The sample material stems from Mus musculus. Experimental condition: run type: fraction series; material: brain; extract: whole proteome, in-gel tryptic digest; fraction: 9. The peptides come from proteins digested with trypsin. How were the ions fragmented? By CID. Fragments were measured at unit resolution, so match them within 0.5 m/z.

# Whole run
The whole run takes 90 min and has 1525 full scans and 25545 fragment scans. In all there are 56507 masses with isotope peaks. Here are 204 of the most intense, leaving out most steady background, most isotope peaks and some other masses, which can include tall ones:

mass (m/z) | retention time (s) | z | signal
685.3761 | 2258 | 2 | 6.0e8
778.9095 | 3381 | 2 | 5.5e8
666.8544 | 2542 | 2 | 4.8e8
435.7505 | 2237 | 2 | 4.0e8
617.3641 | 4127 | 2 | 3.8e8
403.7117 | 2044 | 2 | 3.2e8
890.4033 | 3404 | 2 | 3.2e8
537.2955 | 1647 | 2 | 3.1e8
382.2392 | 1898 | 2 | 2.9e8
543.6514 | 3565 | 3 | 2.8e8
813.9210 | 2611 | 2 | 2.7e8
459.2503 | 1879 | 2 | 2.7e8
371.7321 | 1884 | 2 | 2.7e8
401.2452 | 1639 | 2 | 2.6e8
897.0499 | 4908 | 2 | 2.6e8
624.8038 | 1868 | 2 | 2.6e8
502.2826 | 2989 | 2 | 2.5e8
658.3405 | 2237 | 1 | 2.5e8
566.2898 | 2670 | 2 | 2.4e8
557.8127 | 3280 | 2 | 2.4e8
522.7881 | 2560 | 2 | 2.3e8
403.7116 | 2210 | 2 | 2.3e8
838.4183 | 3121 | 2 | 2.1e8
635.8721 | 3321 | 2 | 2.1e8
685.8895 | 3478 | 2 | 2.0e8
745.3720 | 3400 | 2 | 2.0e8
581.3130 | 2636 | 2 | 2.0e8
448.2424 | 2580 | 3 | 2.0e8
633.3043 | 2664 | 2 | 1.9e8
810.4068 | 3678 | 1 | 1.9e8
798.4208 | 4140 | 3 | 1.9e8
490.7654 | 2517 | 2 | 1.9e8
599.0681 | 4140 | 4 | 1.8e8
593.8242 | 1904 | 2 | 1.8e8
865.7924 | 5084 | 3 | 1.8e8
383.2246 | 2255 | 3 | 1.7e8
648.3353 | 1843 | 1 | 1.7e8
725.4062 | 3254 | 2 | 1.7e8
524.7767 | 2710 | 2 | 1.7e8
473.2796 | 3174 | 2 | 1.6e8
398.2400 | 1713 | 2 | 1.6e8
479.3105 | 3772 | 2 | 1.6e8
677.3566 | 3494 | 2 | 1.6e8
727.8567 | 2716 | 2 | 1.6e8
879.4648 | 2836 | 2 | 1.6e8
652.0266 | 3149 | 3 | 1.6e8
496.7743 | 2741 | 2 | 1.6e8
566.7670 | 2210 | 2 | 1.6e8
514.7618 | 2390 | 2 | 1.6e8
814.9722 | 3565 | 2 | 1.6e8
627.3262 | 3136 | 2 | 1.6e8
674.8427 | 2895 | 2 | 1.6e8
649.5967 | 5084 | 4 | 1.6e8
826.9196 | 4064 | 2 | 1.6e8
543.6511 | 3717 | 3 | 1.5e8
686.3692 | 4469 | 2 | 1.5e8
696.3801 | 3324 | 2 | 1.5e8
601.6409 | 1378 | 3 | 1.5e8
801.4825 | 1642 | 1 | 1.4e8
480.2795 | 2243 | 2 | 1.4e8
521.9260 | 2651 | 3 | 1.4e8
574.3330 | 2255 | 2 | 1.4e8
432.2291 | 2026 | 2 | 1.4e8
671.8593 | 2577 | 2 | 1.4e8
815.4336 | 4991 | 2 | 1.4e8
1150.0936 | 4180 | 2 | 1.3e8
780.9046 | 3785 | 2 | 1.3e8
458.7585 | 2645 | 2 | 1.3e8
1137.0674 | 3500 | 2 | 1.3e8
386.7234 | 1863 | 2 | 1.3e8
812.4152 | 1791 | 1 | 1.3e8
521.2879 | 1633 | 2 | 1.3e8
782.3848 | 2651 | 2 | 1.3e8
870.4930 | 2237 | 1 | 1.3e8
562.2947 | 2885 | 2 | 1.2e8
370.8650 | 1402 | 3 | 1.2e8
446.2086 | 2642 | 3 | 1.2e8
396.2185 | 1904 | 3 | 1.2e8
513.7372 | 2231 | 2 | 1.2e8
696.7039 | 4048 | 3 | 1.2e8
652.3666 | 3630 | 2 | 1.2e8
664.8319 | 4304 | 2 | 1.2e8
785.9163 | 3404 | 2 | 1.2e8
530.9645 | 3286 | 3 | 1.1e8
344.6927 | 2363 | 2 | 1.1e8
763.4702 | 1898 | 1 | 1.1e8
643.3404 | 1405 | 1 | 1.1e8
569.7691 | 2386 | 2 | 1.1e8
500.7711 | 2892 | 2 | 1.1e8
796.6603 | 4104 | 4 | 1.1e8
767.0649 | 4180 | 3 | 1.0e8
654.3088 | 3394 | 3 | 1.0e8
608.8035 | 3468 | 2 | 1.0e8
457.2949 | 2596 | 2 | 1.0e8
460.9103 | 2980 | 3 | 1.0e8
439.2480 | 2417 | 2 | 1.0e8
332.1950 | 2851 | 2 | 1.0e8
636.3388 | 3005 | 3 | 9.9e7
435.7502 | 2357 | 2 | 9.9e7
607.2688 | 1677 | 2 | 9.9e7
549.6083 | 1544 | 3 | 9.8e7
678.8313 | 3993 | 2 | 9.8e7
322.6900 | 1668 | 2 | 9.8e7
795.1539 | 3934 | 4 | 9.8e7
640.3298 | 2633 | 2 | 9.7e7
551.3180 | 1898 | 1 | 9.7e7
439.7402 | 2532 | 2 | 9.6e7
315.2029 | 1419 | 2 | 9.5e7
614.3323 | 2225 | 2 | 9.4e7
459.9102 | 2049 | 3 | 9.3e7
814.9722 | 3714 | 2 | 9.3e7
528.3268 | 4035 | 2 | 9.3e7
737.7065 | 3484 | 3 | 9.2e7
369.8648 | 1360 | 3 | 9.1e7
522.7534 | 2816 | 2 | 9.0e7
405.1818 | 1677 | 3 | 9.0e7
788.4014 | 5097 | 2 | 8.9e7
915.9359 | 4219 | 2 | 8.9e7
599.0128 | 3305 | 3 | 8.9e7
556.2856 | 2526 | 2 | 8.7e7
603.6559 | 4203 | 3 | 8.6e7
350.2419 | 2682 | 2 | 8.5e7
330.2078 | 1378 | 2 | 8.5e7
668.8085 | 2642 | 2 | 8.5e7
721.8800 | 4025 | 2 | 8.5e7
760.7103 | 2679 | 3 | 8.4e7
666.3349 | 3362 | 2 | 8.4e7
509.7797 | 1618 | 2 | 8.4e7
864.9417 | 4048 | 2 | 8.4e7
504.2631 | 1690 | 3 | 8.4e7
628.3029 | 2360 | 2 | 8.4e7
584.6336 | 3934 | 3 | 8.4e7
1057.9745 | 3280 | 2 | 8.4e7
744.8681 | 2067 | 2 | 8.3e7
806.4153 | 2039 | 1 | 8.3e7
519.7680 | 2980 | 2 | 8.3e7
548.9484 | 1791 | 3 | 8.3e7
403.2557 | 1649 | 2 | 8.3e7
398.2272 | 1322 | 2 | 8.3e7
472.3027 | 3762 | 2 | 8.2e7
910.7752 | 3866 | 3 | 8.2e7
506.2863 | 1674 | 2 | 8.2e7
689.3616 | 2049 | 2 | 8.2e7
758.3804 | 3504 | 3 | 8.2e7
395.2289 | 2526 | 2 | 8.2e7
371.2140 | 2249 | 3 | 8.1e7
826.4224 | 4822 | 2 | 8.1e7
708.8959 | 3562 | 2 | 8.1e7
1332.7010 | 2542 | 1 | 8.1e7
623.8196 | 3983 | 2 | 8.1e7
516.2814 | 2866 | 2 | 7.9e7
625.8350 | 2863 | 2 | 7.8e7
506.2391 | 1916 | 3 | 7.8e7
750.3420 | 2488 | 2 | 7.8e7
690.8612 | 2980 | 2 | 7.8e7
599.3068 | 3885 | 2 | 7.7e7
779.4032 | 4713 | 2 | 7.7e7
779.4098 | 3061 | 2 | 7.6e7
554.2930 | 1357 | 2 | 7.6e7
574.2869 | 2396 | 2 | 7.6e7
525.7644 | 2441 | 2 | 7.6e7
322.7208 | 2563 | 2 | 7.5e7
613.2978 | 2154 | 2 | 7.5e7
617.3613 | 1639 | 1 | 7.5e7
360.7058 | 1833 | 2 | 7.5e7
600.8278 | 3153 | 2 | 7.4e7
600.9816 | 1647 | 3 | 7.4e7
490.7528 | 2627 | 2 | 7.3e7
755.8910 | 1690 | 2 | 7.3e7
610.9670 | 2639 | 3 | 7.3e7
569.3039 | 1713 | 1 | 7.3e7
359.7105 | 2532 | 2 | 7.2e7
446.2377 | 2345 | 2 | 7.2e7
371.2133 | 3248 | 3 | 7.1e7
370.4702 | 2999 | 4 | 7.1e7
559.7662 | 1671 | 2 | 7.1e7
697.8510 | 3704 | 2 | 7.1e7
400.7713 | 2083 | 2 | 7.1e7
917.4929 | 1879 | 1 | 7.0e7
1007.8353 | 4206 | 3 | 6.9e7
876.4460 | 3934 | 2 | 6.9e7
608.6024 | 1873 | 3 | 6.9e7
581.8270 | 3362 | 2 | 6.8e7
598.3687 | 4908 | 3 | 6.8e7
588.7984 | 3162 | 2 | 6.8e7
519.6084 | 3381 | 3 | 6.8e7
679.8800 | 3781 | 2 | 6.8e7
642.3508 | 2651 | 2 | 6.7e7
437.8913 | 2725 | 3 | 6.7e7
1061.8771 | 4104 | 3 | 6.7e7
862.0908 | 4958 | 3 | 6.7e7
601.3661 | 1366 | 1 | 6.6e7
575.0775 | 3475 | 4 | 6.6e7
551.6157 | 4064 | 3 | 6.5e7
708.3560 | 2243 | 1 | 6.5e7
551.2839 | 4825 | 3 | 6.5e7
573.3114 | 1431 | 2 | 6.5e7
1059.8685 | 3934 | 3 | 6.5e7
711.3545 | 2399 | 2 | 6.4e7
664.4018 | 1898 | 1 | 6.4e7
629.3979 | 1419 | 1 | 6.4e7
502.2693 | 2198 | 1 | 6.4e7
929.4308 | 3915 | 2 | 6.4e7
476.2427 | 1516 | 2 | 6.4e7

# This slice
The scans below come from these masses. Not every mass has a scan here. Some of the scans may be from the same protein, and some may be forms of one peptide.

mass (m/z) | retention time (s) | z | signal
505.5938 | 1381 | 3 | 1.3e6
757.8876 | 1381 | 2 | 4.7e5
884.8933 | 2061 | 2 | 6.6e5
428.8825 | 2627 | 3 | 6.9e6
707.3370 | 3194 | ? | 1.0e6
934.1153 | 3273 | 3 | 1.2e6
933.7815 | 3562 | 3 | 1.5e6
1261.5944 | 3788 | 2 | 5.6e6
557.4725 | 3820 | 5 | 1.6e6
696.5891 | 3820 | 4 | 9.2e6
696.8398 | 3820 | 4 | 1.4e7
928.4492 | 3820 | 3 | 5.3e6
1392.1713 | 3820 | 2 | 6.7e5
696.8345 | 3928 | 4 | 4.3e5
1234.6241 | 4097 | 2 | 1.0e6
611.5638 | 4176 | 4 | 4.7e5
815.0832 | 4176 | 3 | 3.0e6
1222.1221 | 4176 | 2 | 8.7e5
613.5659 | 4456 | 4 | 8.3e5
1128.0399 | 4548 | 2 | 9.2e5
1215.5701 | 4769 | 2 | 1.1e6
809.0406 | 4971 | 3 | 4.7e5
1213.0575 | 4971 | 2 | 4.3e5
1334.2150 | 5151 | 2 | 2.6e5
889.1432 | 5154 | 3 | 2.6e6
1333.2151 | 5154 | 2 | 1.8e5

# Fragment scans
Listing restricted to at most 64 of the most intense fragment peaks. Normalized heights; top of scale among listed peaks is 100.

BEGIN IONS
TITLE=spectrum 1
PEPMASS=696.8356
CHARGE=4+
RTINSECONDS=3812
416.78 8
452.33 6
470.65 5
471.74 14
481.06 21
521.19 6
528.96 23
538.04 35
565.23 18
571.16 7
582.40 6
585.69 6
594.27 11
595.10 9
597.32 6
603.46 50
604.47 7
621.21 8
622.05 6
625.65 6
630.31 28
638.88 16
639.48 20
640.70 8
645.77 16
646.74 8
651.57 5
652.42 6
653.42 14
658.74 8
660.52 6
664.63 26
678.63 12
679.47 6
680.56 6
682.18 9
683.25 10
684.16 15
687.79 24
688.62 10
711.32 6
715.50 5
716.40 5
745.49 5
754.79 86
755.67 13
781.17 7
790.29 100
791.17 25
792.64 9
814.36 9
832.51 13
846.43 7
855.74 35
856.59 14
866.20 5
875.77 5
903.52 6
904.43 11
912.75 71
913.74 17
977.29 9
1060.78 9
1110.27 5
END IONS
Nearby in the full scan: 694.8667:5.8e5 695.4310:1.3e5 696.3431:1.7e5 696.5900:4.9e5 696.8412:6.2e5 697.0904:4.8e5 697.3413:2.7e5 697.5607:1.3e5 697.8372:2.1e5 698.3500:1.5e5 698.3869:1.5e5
Labelled peaks: {"y14 2+": 790.29, "y13 2+": 754.79, "y16 2+": 912.75, "b10 2+": 603.46, "y15 2+": 855.74, "b9 2+": 538.04, "y6": 664.63, "b8 2+": 481.06, "y5 or y15-H2O 3+": 565.23, "b11 2+": 638.88, "b7": 832.51, "y17 2+": 977.29, "b7 2+": 416.78, "y4": 452.33, "y10 2+": 582.40, "b15 2+": 875.77, "b6-H2O": 715.50}
Hits:
  EHHLSEVQNMASEEKLEQ[Deamidated]VLSSMK | favoured
Protein: Isocitrate dehydrogenase [NAD] subunit, mitochondrial (Idh3b, Q91VA7), if the peptide is right

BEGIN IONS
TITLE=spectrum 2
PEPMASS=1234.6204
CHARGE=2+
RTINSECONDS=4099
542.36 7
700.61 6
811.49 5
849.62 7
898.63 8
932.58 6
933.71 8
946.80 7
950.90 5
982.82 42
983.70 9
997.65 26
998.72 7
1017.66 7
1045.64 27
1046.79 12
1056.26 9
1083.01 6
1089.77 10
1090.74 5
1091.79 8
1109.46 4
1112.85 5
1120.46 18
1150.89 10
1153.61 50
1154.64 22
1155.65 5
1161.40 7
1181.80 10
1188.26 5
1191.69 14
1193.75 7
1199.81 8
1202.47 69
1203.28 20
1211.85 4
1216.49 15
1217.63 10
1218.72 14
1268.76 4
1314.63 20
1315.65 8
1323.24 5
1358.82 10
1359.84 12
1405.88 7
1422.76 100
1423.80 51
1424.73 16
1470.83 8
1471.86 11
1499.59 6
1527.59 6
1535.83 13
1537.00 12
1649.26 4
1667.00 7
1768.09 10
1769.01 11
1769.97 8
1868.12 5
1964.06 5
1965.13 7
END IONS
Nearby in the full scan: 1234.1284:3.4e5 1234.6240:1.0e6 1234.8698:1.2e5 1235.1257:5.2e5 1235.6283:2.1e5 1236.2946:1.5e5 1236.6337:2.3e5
Labelled peaks: {"y14": 1422.76, "y14 M+1": 1423.80, "y11": 1153.61, "y19 2+": 982.82, "b10": 1045.64, "y9": 997.65, "y11 M+1": 1154.64, "b13": 1314.63, "y22 2+": 1120.46, "y15": 1535.83, "y15 M+1": 1537.00, "b10 M+1": 1046.79, "y17 M+1": 1769.01, "y17": 1768.09, "b12-H2O": 1181.80, "y20 2+": 1056.26, "b12": 1199.81, "b15": 1470.83, "y21 2+": 1091.79, "b13 M+1": 1315.65, "y16": 1667.00, "y19 M+1": 1965.13, "y14-NH3": 1405.88, "a10": 1017.66, "y9 M+1": 998.72, "b9": 932.58, "b7": 700.61, "y19": 1964.06, "y12": 1268.76}
Hits:
  VEGAFPVTMLPGDGVGPELM[Oxidation]HAVK as its M+1 isotope | secure
Protein: Isocitrate dehydrogenase [NAD] subunit, mitochondrial (Idh3b, Q91VA7)

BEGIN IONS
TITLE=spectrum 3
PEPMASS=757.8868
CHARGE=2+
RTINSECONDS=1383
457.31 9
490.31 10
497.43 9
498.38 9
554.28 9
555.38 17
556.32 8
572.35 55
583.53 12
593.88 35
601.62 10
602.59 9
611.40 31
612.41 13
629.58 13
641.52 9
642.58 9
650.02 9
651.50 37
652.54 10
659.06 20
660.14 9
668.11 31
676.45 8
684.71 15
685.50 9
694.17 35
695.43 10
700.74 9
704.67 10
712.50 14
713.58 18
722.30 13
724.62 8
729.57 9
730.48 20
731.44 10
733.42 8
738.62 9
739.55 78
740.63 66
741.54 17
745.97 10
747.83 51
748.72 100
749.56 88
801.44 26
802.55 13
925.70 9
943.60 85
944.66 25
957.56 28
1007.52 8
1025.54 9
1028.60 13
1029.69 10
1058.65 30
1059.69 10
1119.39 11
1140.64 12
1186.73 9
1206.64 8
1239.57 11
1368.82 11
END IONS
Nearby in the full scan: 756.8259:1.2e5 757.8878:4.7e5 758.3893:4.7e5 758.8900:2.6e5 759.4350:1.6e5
Labelled peaks: {"p-H2O 2+": 748.72, "y8": 943.60, "b5": 572.35, "y11 2+": 651.50, "y10 2+": 593.88, "y9": 1058.65, "y8 M+1": 944.66, "y6-NH3": 730.48, "b5-NH3": 555.38, "b10": 1140.64, "b12": 1368.82, "b11": 1239.57, "y4": 490.31, "y6-NH3 M+1": 731.44, "y9 M+1": 1059.69, "b9": 1025.54, "b5-H2O": 554.28, "y10": 1186.73, "b4": 457.31, "b9-H2O": 1007.52, "b5-NH3 M+1": 556.32}
Hits:
  NVDKDPVKEDVEK | secure
Protein: SWI/SNF-related matrix-associated actin-dependent regulator of chromatin subfamily A member 2 (Smarca2, Q6DIC0)

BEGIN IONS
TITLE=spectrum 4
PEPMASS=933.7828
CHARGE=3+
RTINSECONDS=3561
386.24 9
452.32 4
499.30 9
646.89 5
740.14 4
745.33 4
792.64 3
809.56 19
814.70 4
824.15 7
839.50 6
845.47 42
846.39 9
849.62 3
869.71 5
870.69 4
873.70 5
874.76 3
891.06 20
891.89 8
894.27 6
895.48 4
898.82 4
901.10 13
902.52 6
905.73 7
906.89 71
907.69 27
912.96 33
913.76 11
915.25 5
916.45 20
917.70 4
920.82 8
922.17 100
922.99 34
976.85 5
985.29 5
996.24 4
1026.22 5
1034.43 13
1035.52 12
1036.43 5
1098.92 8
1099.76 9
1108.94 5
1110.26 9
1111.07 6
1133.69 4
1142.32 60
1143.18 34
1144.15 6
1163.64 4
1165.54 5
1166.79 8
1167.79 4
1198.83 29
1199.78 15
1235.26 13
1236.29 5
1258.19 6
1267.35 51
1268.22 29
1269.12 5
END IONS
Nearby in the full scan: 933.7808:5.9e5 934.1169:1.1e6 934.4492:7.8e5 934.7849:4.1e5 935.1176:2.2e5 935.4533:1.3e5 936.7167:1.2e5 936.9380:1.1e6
Labelled peaks: {"y20 2+": 1142.32, "y22 2+": 1267.35, "y22 3+": 845.47, "y21 2+": 1198.83, "y23 3+": 891.06, "y9 or y18 2+": 1034.43, "b3-H2O": 386.24, "b4-H2O": 499.30, "y19 2+": 1098.92, "y4": 452.32}
Hits:
  EHHLSEVQNM[Oxidation]ASEEKLEQVLSSMK | uncertain
  EHHLSEVQNMASEEKLEQVLSSM[Oxidation]K | outside chance
Protein: Isocitrate dehydrogenase [NAD] subunit, mitochondrial (Idh3b, Q91VA7)

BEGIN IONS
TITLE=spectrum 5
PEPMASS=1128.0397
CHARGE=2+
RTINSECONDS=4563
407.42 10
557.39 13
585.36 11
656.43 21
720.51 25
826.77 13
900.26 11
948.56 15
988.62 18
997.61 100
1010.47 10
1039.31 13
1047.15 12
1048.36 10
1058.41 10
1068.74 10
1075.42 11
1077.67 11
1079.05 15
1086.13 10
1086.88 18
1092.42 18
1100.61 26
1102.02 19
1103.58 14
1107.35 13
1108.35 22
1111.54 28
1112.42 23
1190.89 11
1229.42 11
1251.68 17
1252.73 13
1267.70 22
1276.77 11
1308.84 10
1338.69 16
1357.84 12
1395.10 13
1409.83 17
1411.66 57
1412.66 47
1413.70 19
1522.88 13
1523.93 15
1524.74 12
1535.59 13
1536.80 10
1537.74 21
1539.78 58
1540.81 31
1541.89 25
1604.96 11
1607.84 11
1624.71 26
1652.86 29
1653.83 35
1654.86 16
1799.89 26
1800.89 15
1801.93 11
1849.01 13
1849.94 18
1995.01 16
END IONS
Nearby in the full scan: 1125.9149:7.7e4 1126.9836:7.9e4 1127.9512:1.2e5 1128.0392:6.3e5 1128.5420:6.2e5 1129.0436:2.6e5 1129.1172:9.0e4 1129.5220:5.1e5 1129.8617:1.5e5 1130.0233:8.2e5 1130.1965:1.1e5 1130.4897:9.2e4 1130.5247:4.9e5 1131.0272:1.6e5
Labelled peaks: {"y12": 1539.78, "y11": 1411.66, "y11 M+1": 1412.66, "y13 M+1": 1653.83, "y12 M+1": 1540.81, "y13": 1652.86, "y14": 1799.89, "y6": 720.51, "b16 M+1": 1849.94, "y10": 1251.68, "b17-NH3": 1995.01, "y8": 948.56, "y14 M+1": 1800.89, "b16": 1849.01, "y10 M+1": 1252.73, "y9": 1077.67, "b6-H2O": 585.36, "y3": 407.42}
Hits:
  LGDGLFLQC[Carbamidomethyl]C[Propionamide]EEVAELYPK | favoured
Protein: Isocitrate dehydrogenase [NAD] subunit, mitochondrial (Idh3b, Q91VA7), if the peptide is right

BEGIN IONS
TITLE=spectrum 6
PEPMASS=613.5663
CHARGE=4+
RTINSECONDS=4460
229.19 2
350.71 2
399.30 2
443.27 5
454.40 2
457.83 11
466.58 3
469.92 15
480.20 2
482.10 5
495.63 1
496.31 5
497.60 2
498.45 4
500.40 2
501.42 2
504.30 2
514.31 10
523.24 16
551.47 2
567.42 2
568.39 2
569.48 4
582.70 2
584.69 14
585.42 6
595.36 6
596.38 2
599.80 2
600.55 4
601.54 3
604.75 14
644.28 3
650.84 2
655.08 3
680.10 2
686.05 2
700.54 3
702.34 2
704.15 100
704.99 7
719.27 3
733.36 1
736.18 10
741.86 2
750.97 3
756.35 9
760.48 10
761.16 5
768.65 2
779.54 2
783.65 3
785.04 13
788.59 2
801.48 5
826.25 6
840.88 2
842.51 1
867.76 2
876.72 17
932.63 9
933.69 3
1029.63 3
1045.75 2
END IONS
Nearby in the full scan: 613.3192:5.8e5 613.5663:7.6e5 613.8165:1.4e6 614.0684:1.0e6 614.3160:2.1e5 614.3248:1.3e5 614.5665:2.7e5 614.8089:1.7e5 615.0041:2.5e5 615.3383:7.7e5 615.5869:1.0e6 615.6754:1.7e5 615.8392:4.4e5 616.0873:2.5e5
Labelled peaks: {"y14 2+": 704.15, "y17 2+": 876.72, "y14 3+": 469.92, "y17 3+": 584.69, "y23 3+": 785.04, "b15 2+": 736.18, "y15 2+": 760.48, "b9": 932.63, "y16 2+": 826.25, "y5": 585.42, "b8": 801.48, "y11 2+": 569.48, "b12 2+": 600.55, "b7": 700.54, "b9 M+1": 933.69, "y5-NH3": 568.39, "y5-H2O": 567.42}
Hits:
  VEGAFPVTMLPGDGVGPELMHAVK | secure
Protein: Isocitrate dehydrogenase [NAD] subunit, mitochondrial (Idh3b, Q91VA7)

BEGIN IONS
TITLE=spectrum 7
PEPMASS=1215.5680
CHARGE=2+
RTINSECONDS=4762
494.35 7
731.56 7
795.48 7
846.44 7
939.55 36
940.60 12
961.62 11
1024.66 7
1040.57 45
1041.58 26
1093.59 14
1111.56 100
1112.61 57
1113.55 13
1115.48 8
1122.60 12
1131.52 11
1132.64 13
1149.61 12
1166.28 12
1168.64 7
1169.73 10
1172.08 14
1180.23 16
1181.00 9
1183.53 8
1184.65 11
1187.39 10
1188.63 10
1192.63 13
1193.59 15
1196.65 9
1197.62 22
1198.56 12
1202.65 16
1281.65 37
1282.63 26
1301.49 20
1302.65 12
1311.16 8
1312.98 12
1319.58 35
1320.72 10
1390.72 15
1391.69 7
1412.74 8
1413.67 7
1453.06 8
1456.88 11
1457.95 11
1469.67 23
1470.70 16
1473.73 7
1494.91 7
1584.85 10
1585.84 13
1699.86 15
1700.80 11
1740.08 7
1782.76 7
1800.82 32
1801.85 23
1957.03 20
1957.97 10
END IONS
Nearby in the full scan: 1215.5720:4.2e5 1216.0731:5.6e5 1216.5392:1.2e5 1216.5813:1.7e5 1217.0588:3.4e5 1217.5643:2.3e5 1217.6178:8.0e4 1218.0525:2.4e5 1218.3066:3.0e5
Labelled peaks: no assignments
Hits: no confident match

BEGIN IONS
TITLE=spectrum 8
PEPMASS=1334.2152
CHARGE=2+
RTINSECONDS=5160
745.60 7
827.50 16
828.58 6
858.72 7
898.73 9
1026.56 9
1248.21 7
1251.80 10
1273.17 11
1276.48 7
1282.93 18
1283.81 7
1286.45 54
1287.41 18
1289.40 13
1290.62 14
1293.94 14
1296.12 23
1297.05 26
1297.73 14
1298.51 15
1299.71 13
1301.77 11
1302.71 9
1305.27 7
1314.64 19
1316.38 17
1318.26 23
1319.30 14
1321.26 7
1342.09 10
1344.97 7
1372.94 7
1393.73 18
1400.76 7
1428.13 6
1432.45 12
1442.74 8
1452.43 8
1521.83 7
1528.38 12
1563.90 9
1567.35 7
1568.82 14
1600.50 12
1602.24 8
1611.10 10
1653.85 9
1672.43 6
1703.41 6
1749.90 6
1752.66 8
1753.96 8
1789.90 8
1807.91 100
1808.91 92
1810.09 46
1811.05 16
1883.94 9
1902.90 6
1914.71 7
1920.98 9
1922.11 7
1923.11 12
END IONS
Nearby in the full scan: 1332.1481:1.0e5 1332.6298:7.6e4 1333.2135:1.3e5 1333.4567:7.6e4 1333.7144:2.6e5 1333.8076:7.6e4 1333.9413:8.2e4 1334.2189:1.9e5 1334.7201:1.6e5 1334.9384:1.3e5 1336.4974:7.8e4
Labelled peaks: {"y17": 1807.91, "y17 M+1": 1808.91, "y7": 827.50, "y13": 1301.77, "y18": 1920.98, "y15": 1563.90, "y10": 1026.56, "y13 M+1": 1302.71, "y8": 898.73, "y17-H2O": 1789.90, "y23 2+": 1248.21, "y14": 1400.76, "b7": 745.60, "b8": 858.72, "y18 M+1": 1922.11, "y7 M+1": 828.58, "y18-H2O": 1902.90, "b17-H2O": 1749.90}
Hits:
  GIFVQSLIPFYVTSSGAAPASFLHR as its M+2 isotope | probable
Protein: Inactive hydroxysteroid dehydrogenase-like protein 1 (Hsdl1, Q8BTX9)

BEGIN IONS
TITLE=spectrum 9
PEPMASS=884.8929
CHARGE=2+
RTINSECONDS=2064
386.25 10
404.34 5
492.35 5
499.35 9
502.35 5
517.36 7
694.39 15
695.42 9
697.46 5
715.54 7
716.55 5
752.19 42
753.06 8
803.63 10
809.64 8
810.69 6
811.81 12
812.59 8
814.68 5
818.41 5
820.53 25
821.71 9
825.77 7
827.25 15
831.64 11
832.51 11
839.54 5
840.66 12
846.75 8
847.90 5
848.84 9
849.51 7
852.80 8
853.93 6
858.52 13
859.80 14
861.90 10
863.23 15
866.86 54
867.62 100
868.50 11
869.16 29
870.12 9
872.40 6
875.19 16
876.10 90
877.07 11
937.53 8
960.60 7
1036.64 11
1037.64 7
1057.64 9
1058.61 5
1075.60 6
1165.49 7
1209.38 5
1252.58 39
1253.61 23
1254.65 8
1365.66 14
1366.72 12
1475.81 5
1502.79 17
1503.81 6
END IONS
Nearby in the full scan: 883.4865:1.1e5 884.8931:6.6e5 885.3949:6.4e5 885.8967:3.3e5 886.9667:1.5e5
Labelled peaks: {"p-H2O 2+": 876.10, "y13 2+": 752.19, "y11": 1252.58, "y14 2+": 820.53, "y11 M+1": 1253.61, "y13": 1502.79, "y6": 694.39, "y12": 1365.66, "y12 M+1": 1366.72, "b7": 832.51, "y9": 1036.64, "b3-H2O": 386.25, "b4-H2O": 499.35, "b9-H2O": 1057.64, "y8": 937.53, "y10": 1165.49, "y9 M+1": 1037.64, "b8": 960.60, "b6-H2O": 715.54, "b4": 517.36, "y13 M+1": 1503.81, "b9": 1075.60, "b13-H2O": 1475.81, "y4": 492.35, "b3": 404.34}
Hits:
  EHHLSEVQN[Deamidated]MASEEK | secure
Protein: Isocitrate dehydrogenase [NAD] subunit, mitochondrial (Idh3b, Q91VA7)

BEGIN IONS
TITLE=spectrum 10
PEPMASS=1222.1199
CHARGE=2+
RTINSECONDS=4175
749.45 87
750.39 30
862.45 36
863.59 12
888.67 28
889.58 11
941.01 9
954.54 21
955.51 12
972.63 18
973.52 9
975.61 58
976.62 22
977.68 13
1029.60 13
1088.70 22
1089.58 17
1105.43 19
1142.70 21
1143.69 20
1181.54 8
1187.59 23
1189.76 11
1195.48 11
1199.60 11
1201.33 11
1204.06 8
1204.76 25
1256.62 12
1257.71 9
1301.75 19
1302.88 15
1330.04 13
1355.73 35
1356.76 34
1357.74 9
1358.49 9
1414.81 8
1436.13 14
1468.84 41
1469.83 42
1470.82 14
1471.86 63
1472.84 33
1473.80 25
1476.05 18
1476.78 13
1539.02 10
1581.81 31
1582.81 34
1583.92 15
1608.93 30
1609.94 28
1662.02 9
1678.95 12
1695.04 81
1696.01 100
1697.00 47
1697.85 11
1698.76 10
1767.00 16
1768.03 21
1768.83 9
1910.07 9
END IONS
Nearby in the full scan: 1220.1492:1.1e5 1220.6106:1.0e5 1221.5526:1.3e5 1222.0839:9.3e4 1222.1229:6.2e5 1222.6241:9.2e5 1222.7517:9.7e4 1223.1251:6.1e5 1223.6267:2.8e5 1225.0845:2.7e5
Labelled peaks: {"y15": 1696.01, "y6": 749.45, "b16": 1695.04, "y13": 1471.86, "y8": 975.61, "y15 M+1": 1697.00, "b14 M+1": 1469.83, "b14": 1468.84, "y7": 862.45, "b13": 1355.73, "b15 M+1": 1582.81, "b13 M+1": 1356.76, "y13 M+1": 1472.84, "b15": 1581.81, "y6 M+1": 750.39, "y14": 1608.93, "y14 M+1": 1609.94, "y8 M+1": 976.62, "y9": 1088.70, "y16 M+1": 1768.03, "b11": 1142.70, "b9-H2O": 954.54, "y11": 1301.75, "y20 2+": 1105.43, "b9": 972.63, "y9 M+1": 1089.58, "y16": 1767.00, "y11 M+1": 1302.88, "b10": 1029.60, "y15-NH3": 1678.95, "b9-H2O M+1": 955.51, "y7 M+1": 863.59, "b12": 1256.62, "b12 M+1": 1257.71, "b9 M+1": 973.52, "b18": 1910.07, "y12": 1414.81}
Hits:
  AYAEELASHGLNVILISQEEEK | secure
Protein: Inactive hydroxysteroid dehydrogenase-like protein 1 (Hsdl1, Q8BTX9)

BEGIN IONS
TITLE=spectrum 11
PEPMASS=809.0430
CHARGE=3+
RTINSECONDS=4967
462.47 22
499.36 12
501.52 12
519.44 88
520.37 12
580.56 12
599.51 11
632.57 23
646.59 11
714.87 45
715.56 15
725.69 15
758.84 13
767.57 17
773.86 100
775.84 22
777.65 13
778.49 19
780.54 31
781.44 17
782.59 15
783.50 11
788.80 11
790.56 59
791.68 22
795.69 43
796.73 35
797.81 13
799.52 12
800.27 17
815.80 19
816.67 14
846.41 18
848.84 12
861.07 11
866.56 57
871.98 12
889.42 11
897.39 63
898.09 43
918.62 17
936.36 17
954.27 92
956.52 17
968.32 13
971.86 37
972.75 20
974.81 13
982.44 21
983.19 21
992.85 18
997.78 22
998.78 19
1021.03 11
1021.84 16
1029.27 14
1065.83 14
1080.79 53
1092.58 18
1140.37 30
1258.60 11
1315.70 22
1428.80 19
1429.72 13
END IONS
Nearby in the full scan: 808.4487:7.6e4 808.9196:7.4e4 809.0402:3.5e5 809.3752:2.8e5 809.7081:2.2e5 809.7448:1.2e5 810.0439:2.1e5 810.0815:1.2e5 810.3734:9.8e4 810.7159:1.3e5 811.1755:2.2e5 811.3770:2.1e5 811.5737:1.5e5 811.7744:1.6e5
Labelled peaks: {"b16 2+": 954.27, "y5": 519.44, "b15 2+": 897.39, "y8": 866.56, "b19-H2O 2+": 1080.79, "b12 2+": 714.87, "y7": 795.69, "b13 2+": 780.54, "b20 2+": 1140.37, "y6": 632.57, "y4": 462.47, "y9": 997.78, "b11": 1315.70, "b12": 1428.80, "b12 M+1": 1429.72, "y7-H2O": 777.65, "a4 or y9 2+": 499.36, "y5 M+1": 520.37, "y5-H2O": 501.52, "b10": 1258.60}
Hits:
  TDFYDQC[Carbamidomethyl]NDVGLMAYLGTITK | probable
Protein: COP9 signalosome complex subunit 6 (Cops6, O88545)

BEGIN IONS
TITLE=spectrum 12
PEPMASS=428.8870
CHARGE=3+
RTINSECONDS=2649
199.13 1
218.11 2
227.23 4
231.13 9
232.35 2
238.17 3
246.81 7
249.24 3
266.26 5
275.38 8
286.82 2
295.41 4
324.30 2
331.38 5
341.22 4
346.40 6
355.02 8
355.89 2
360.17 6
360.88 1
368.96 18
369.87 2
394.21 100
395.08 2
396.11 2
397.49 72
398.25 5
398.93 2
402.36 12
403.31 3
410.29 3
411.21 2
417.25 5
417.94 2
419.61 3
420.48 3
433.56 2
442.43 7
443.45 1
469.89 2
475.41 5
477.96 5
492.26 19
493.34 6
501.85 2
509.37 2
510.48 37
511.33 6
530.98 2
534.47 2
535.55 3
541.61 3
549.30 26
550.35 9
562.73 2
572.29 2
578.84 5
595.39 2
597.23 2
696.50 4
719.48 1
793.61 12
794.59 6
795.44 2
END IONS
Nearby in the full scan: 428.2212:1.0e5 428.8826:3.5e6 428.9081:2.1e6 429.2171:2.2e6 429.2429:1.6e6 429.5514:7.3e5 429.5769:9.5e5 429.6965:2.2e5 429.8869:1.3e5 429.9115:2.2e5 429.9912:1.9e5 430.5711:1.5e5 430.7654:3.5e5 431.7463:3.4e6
Labelled peaks: {"y8 2+ or b4": 510.48, "y4": 549.30, "b4-H2O": 492.26, "b6 2+": 368.96, "y4 M+1": 550.35, "b2": 266.26, "a2": 238.17, "b2-NH3": 249.24}
Hits:
  HQEDIINC[Carbamidomethyl]KK | uncertain

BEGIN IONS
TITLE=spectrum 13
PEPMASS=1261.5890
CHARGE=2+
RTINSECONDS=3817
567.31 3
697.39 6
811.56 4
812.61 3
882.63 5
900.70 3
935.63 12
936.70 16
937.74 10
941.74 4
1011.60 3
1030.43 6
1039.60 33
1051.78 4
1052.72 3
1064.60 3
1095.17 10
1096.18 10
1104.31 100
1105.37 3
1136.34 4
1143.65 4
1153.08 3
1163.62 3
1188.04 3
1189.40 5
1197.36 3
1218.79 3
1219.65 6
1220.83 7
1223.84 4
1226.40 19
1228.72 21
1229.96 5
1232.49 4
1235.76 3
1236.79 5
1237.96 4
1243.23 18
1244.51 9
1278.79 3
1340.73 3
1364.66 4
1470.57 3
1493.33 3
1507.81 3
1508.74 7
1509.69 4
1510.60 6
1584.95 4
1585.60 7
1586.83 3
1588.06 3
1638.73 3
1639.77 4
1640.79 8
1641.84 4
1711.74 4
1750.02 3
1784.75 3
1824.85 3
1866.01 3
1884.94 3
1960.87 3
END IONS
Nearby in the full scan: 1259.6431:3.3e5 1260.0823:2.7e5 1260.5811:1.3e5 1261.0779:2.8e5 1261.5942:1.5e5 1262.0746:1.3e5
Labelled peaks: {"y21 2+": 1104.31, "y21-H2O 2+": 1095.17, "y15": 1640.79, "y5": 697.39, "b17": 1510.60, "y7": 882.63, "y15 M+1": 1641.84, "y6": 811.56, "b18": 1639.77, "y11": 1340.73, "b14-H2O": 1163.62, "y8": 1011.60, "y18-H2O": 1866.01, "y6 M+1": 812.61, "b20": 1824.85, "b13-H2O": 1064.60}
Hits:
  GSGLPPEGADGSGVSELEANPFYDR as its M+1 isotope | probable
Protein: ATP synthase mitochondrial F1 complex assembly factor 1 (Atpaf1, Q811I0)

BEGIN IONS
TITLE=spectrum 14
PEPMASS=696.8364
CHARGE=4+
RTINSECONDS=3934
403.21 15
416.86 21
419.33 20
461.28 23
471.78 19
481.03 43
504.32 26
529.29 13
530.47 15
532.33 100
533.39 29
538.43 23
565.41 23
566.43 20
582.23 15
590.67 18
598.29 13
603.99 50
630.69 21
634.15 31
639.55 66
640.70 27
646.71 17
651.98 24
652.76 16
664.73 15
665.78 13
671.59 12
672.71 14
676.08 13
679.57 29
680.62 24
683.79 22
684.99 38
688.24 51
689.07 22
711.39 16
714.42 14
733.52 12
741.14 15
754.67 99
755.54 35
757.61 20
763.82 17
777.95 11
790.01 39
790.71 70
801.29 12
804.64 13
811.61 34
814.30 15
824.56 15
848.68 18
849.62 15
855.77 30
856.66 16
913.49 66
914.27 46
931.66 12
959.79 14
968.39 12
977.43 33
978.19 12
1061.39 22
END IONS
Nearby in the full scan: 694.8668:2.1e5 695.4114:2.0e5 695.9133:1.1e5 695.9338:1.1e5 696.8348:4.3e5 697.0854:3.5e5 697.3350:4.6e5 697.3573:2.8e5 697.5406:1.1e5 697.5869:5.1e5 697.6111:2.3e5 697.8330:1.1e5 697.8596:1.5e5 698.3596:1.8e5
Labelled peaks: {"y13 2+": 754.67, "b11 2+": 639.55, "b10 2+": 603.99, "b8 2+": 481.03, "y14 2+": 790.01, "y18 3+": 684.99, "b14 2+": 811.61, "y17 2+": 977.43, "y15 2+": 855.77, "b9 2+": 538.43, "y5": 565.41, "b7 2+": 416.86}
Hits:
  EHHLSEVQN[Deamidated]MASEEKLEQVLSSMK | uncertain
  EHHLSEVQ[Deamidated]NMASEEKLEQVLSSMK | outside chance
  EHHLSEVQNMASEEKLEQ[Deamidated]VLSSMK | outside chance
  EHHLSEVQNMASEEKLEQVLSSMK as its M+1 isotope | outside chance
Protein: Isocitrate dehydrogenase [NAD] subunit, mitochondrial (Idh3b, Q91VA7)

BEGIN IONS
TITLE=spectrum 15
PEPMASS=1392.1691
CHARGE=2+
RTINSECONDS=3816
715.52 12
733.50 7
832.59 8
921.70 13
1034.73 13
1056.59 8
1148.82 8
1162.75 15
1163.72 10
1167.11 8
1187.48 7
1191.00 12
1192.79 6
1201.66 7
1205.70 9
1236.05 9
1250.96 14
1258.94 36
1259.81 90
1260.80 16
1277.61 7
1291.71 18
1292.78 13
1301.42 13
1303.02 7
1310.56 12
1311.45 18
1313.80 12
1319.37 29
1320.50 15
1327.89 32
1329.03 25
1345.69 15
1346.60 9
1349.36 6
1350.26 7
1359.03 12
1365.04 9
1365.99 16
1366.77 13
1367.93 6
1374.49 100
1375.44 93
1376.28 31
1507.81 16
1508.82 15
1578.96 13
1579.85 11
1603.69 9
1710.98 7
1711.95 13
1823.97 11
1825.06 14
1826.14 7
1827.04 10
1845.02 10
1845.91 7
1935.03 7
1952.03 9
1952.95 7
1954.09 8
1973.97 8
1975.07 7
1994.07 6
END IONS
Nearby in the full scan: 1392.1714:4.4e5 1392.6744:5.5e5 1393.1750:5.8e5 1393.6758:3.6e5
Relative to scan 9, the neutral mass is about 1014.55 Da heavier. Recurring here: scan 9's b7. Shifted by that mass, divided by the ion's charge: that scan's y8 to 1952.03 (y17 here), y14 2+ to 1327.89 (y23 2+ here).
Labelled peaks: {"y22 2+ or b11-H2O": 1258.94, "y23 2+": 1327.89, "y11": 1291.71, "y13": 1507.81, "b12-H2O": 1345.69, "y13 M+1": 1508.82, "y10": 1162.75, "y16 M+1": 1825.06, "y14": 1578.96, "y9": 1034.73, "y11 M+1": 1292.78, "y8": 921.70, "y21 2+": 1191.00, "b6-H2O": 715.52, "y14 M+1": 1579.85, "y16": 1823.97, "y10 M+1": 1163.72, "b16-H2O": 1845.02, "b14-H2O": 1603.69, "b10": 1205.70, "b12-H2O M+1": 1346.60, "y17": 1952.03, "b17-H2O": 1973.97, "b7": 832.59, "b9-H2O": 1056.59, "y17 M+1": 1952.95, "b10-H2O": 1187.48, "b6": 733.50, "y17-NH3": 1935.03}
Hits:
  EHHLSEVQNMASEEKLEQVLSSMK | secure
Protein: Isocitrate dehydrogenase [NAD] subunit, mitochondrial (Idh3b, Q91VA7)

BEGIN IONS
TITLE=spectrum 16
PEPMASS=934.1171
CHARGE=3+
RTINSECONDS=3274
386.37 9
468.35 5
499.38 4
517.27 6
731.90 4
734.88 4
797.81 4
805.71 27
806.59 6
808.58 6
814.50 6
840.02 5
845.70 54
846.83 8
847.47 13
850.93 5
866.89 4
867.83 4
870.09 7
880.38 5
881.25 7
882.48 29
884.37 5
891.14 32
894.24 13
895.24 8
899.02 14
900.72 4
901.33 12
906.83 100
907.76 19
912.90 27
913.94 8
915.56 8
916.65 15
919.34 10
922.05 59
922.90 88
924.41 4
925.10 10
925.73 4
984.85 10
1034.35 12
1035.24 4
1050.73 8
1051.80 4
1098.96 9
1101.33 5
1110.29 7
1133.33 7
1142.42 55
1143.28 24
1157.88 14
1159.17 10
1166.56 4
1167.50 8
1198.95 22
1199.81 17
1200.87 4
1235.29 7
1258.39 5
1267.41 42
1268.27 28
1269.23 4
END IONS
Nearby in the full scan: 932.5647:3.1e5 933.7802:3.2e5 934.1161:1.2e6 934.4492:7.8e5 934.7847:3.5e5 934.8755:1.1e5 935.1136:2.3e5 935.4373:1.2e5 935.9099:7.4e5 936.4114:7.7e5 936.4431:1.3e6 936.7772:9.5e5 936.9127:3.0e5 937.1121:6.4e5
Labelled peaks: {"b16-H2O 2+": 922.90, "y20 2+": 1142.42, "y22 2+": 1267.41, "y23 3+": 891.14, "y21 2+": 1198.95, "y18 2+": 1034.35, "y8-H2O": 919.34, "y17 2+": 984.85, "y19 2+": 1098.96, "y9": 1050.73, "b19 2+": 1110.29, "y7": 808.58, "b4": 517.27, "y4": 468.35, "y9 M+1": 1051.80, "y14 2+": 797.81, "b20 2+": 1166.56}
Hits:
  EHHLSEVQNMASEEKLEQVLSSM[Oxidation]K as its M+1 isotope | uncertain
  EHHLSEVQN[Deamidated]MASEEKLEQVLSSM[Oxidation]K | outside chance
  EHHLSEVQ[Deamidated]NMASEEKLEQVLSSM[Oxidation]K | outside chance
Protein: Isocitrate dehydrogenase [NAD] subunit, mitochondrial (Idh3b, Q91VA7)

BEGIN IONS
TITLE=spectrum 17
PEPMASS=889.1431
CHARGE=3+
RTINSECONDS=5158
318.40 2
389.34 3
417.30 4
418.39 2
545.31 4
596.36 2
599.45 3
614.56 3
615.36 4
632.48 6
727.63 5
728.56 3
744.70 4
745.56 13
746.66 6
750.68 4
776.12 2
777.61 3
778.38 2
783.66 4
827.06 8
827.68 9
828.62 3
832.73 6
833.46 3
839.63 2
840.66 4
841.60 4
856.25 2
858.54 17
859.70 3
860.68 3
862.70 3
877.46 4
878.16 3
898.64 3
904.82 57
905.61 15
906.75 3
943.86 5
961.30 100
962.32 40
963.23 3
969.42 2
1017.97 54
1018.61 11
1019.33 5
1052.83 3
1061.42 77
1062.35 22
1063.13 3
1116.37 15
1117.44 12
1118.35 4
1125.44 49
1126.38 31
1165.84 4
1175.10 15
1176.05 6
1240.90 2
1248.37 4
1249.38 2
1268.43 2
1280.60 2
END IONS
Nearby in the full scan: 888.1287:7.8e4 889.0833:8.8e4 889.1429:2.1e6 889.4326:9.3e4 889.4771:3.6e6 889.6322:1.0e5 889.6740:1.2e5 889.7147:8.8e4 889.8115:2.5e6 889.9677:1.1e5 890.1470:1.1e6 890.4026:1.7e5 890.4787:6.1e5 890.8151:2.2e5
Labelled peaks: {"y18 2+": 961.30, "y20 2+": 1061.42, "y17 2+": 904.82, "y19 2+": 1017.97, "y21 2+": 1125.44, "b8": 858.54, "y21-H2O 2+": 1116.37, "y22 2+": 1175.10, "b7": 745.56, "y7": 827.68, "b7 M+1": 746.66, "b6": 632.48, "b7-H2O": 727.63, "b4": 417.30, "b8-NH3": 841.60, "y23 2+": 1248.37, "b5": 545.31, "y7 M+1": 828.62, "b8 M+1": 859.70, "y8": 898.64, "b3": 318.40, "y16 2+": 856.25}
Hits:
  GIFVQSLIPFYVTSSGAAPASFLHR | probable
Protein: Inactive hydroxysteroid dehydrogenase-like protein 1 (Hsdl1, Q8BTX9)

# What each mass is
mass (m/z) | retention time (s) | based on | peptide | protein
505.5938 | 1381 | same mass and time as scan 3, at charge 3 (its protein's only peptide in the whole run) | NVDKDPVKEDVEK | Smarca2 (rests on one peptide)
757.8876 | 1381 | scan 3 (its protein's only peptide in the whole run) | NVDKDPVKEDVEK | Smarca2 (rests on one peptide)
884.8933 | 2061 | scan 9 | EHHLSEVQN[Deamidated]MASEEK | Idh3b
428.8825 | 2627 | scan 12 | HQEDIINC[Carbamidomethyl]KK (only a guess) | -
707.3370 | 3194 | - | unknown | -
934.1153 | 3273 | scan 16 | EHHLSEVQNMASEEKLEQVLSSM[Oxidation]K as its M+1 isotope (uncertain) | Idh3b
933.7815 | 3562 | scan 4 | EHHLSEVQNM[Oxidation]ASEEKLEQVLSSMK (site uncertain) | Idh3b
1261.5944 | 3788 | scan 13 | GSGLPPEGADGSGVSELEANPFYDR as its M+1 isotope | Atpaf1
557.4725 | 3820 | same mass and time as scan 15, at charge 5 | EHHLSEVQNMASEEKLEQVLSSMK | Idh3b
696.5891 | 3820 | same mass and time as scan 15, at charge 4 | EHHLSEVQNMASEEKLEQVLSSMK | Idh3b
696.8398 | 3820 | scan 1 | EHHLSEVQNMASEEKLEQ[Deamidated]VLSSMK (uncertain) | Idh3b, if the peptide is right
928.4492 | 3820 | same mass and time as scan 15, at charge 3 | EHHLSEVQNMASEEKLEQVLSSMK | Idh3b
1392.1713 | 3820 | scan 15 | EHHLSEVQNMASEEKLEQVLSSMK | Idh3b
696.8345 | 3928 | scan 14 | EHHLSEVQN[Deamidated]MASEEKLEQVLSSMK (modification uncertain) | Idh3b
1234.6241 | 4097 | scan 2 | VEGAFPVTMLPGDGVGPELM[Oxidation]HAVK as its M+1 isotope | Idh3b
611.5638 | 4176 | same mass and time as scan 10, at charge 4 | AYAEELASHGLNVILISQEEEK | Hsdl1
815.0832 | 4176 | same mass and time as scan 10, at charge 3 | AYAEELASHGLNVILISQEEEK | Hsdl1
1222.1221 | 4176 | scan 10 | AYAEELASHGLNVILISQEEEK | Hsdl1
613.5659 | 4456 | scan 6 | VEGAFPVTMLPGDGVGPELMHAVK | Idh3b
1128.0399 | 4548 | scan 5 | LGDGLFLQC[Carbamidomethyl]C[Propionamide]EEVAELYPK (uncertain) | Idh3b, if the peptide is right
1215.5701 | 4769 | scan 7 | unknown | -
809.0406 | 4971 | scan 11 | TDFYDQC[Carbamidomethyl]NDVGLMAYLGTITK | Cops6
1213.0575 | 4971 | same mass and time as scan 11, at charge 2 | TDFYDQC[Carbamidomethyl]NDVGLMAYLGTITK | Cops6
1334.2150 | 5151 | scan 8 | GIFVQSLIPFYVTSSGAAPASFLHR as its M+2 isotope | Hsdl1
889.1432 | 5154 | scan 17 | GIFVQSLIPFYVTSSGAAPASFLHR | Hsdl1
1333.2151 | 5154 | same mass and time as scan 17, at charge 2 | GIFVQSLIPFYVTSSGAAPASFLHR | Hsdl1

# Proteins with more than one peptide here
- Scans 2, 4, 6, 9, 14, 15 and 16: 3 peptides of Isocitrate dehydrogenase [NAD] subunit, mitochondrial (Idh3b, Q91VA7). These scans cover residues 44-67 and 81-104 of its 384 residues. Scans 1 and 5 may belong here too.
- Scans 8, 10 and 17: 2 peptides of Inactive hydroxysteroid dehydrogenase-like protein 1 (Hsdl1, Q8BTX9). These scans cover residues 82-103 and 240-264 of its 330 residues.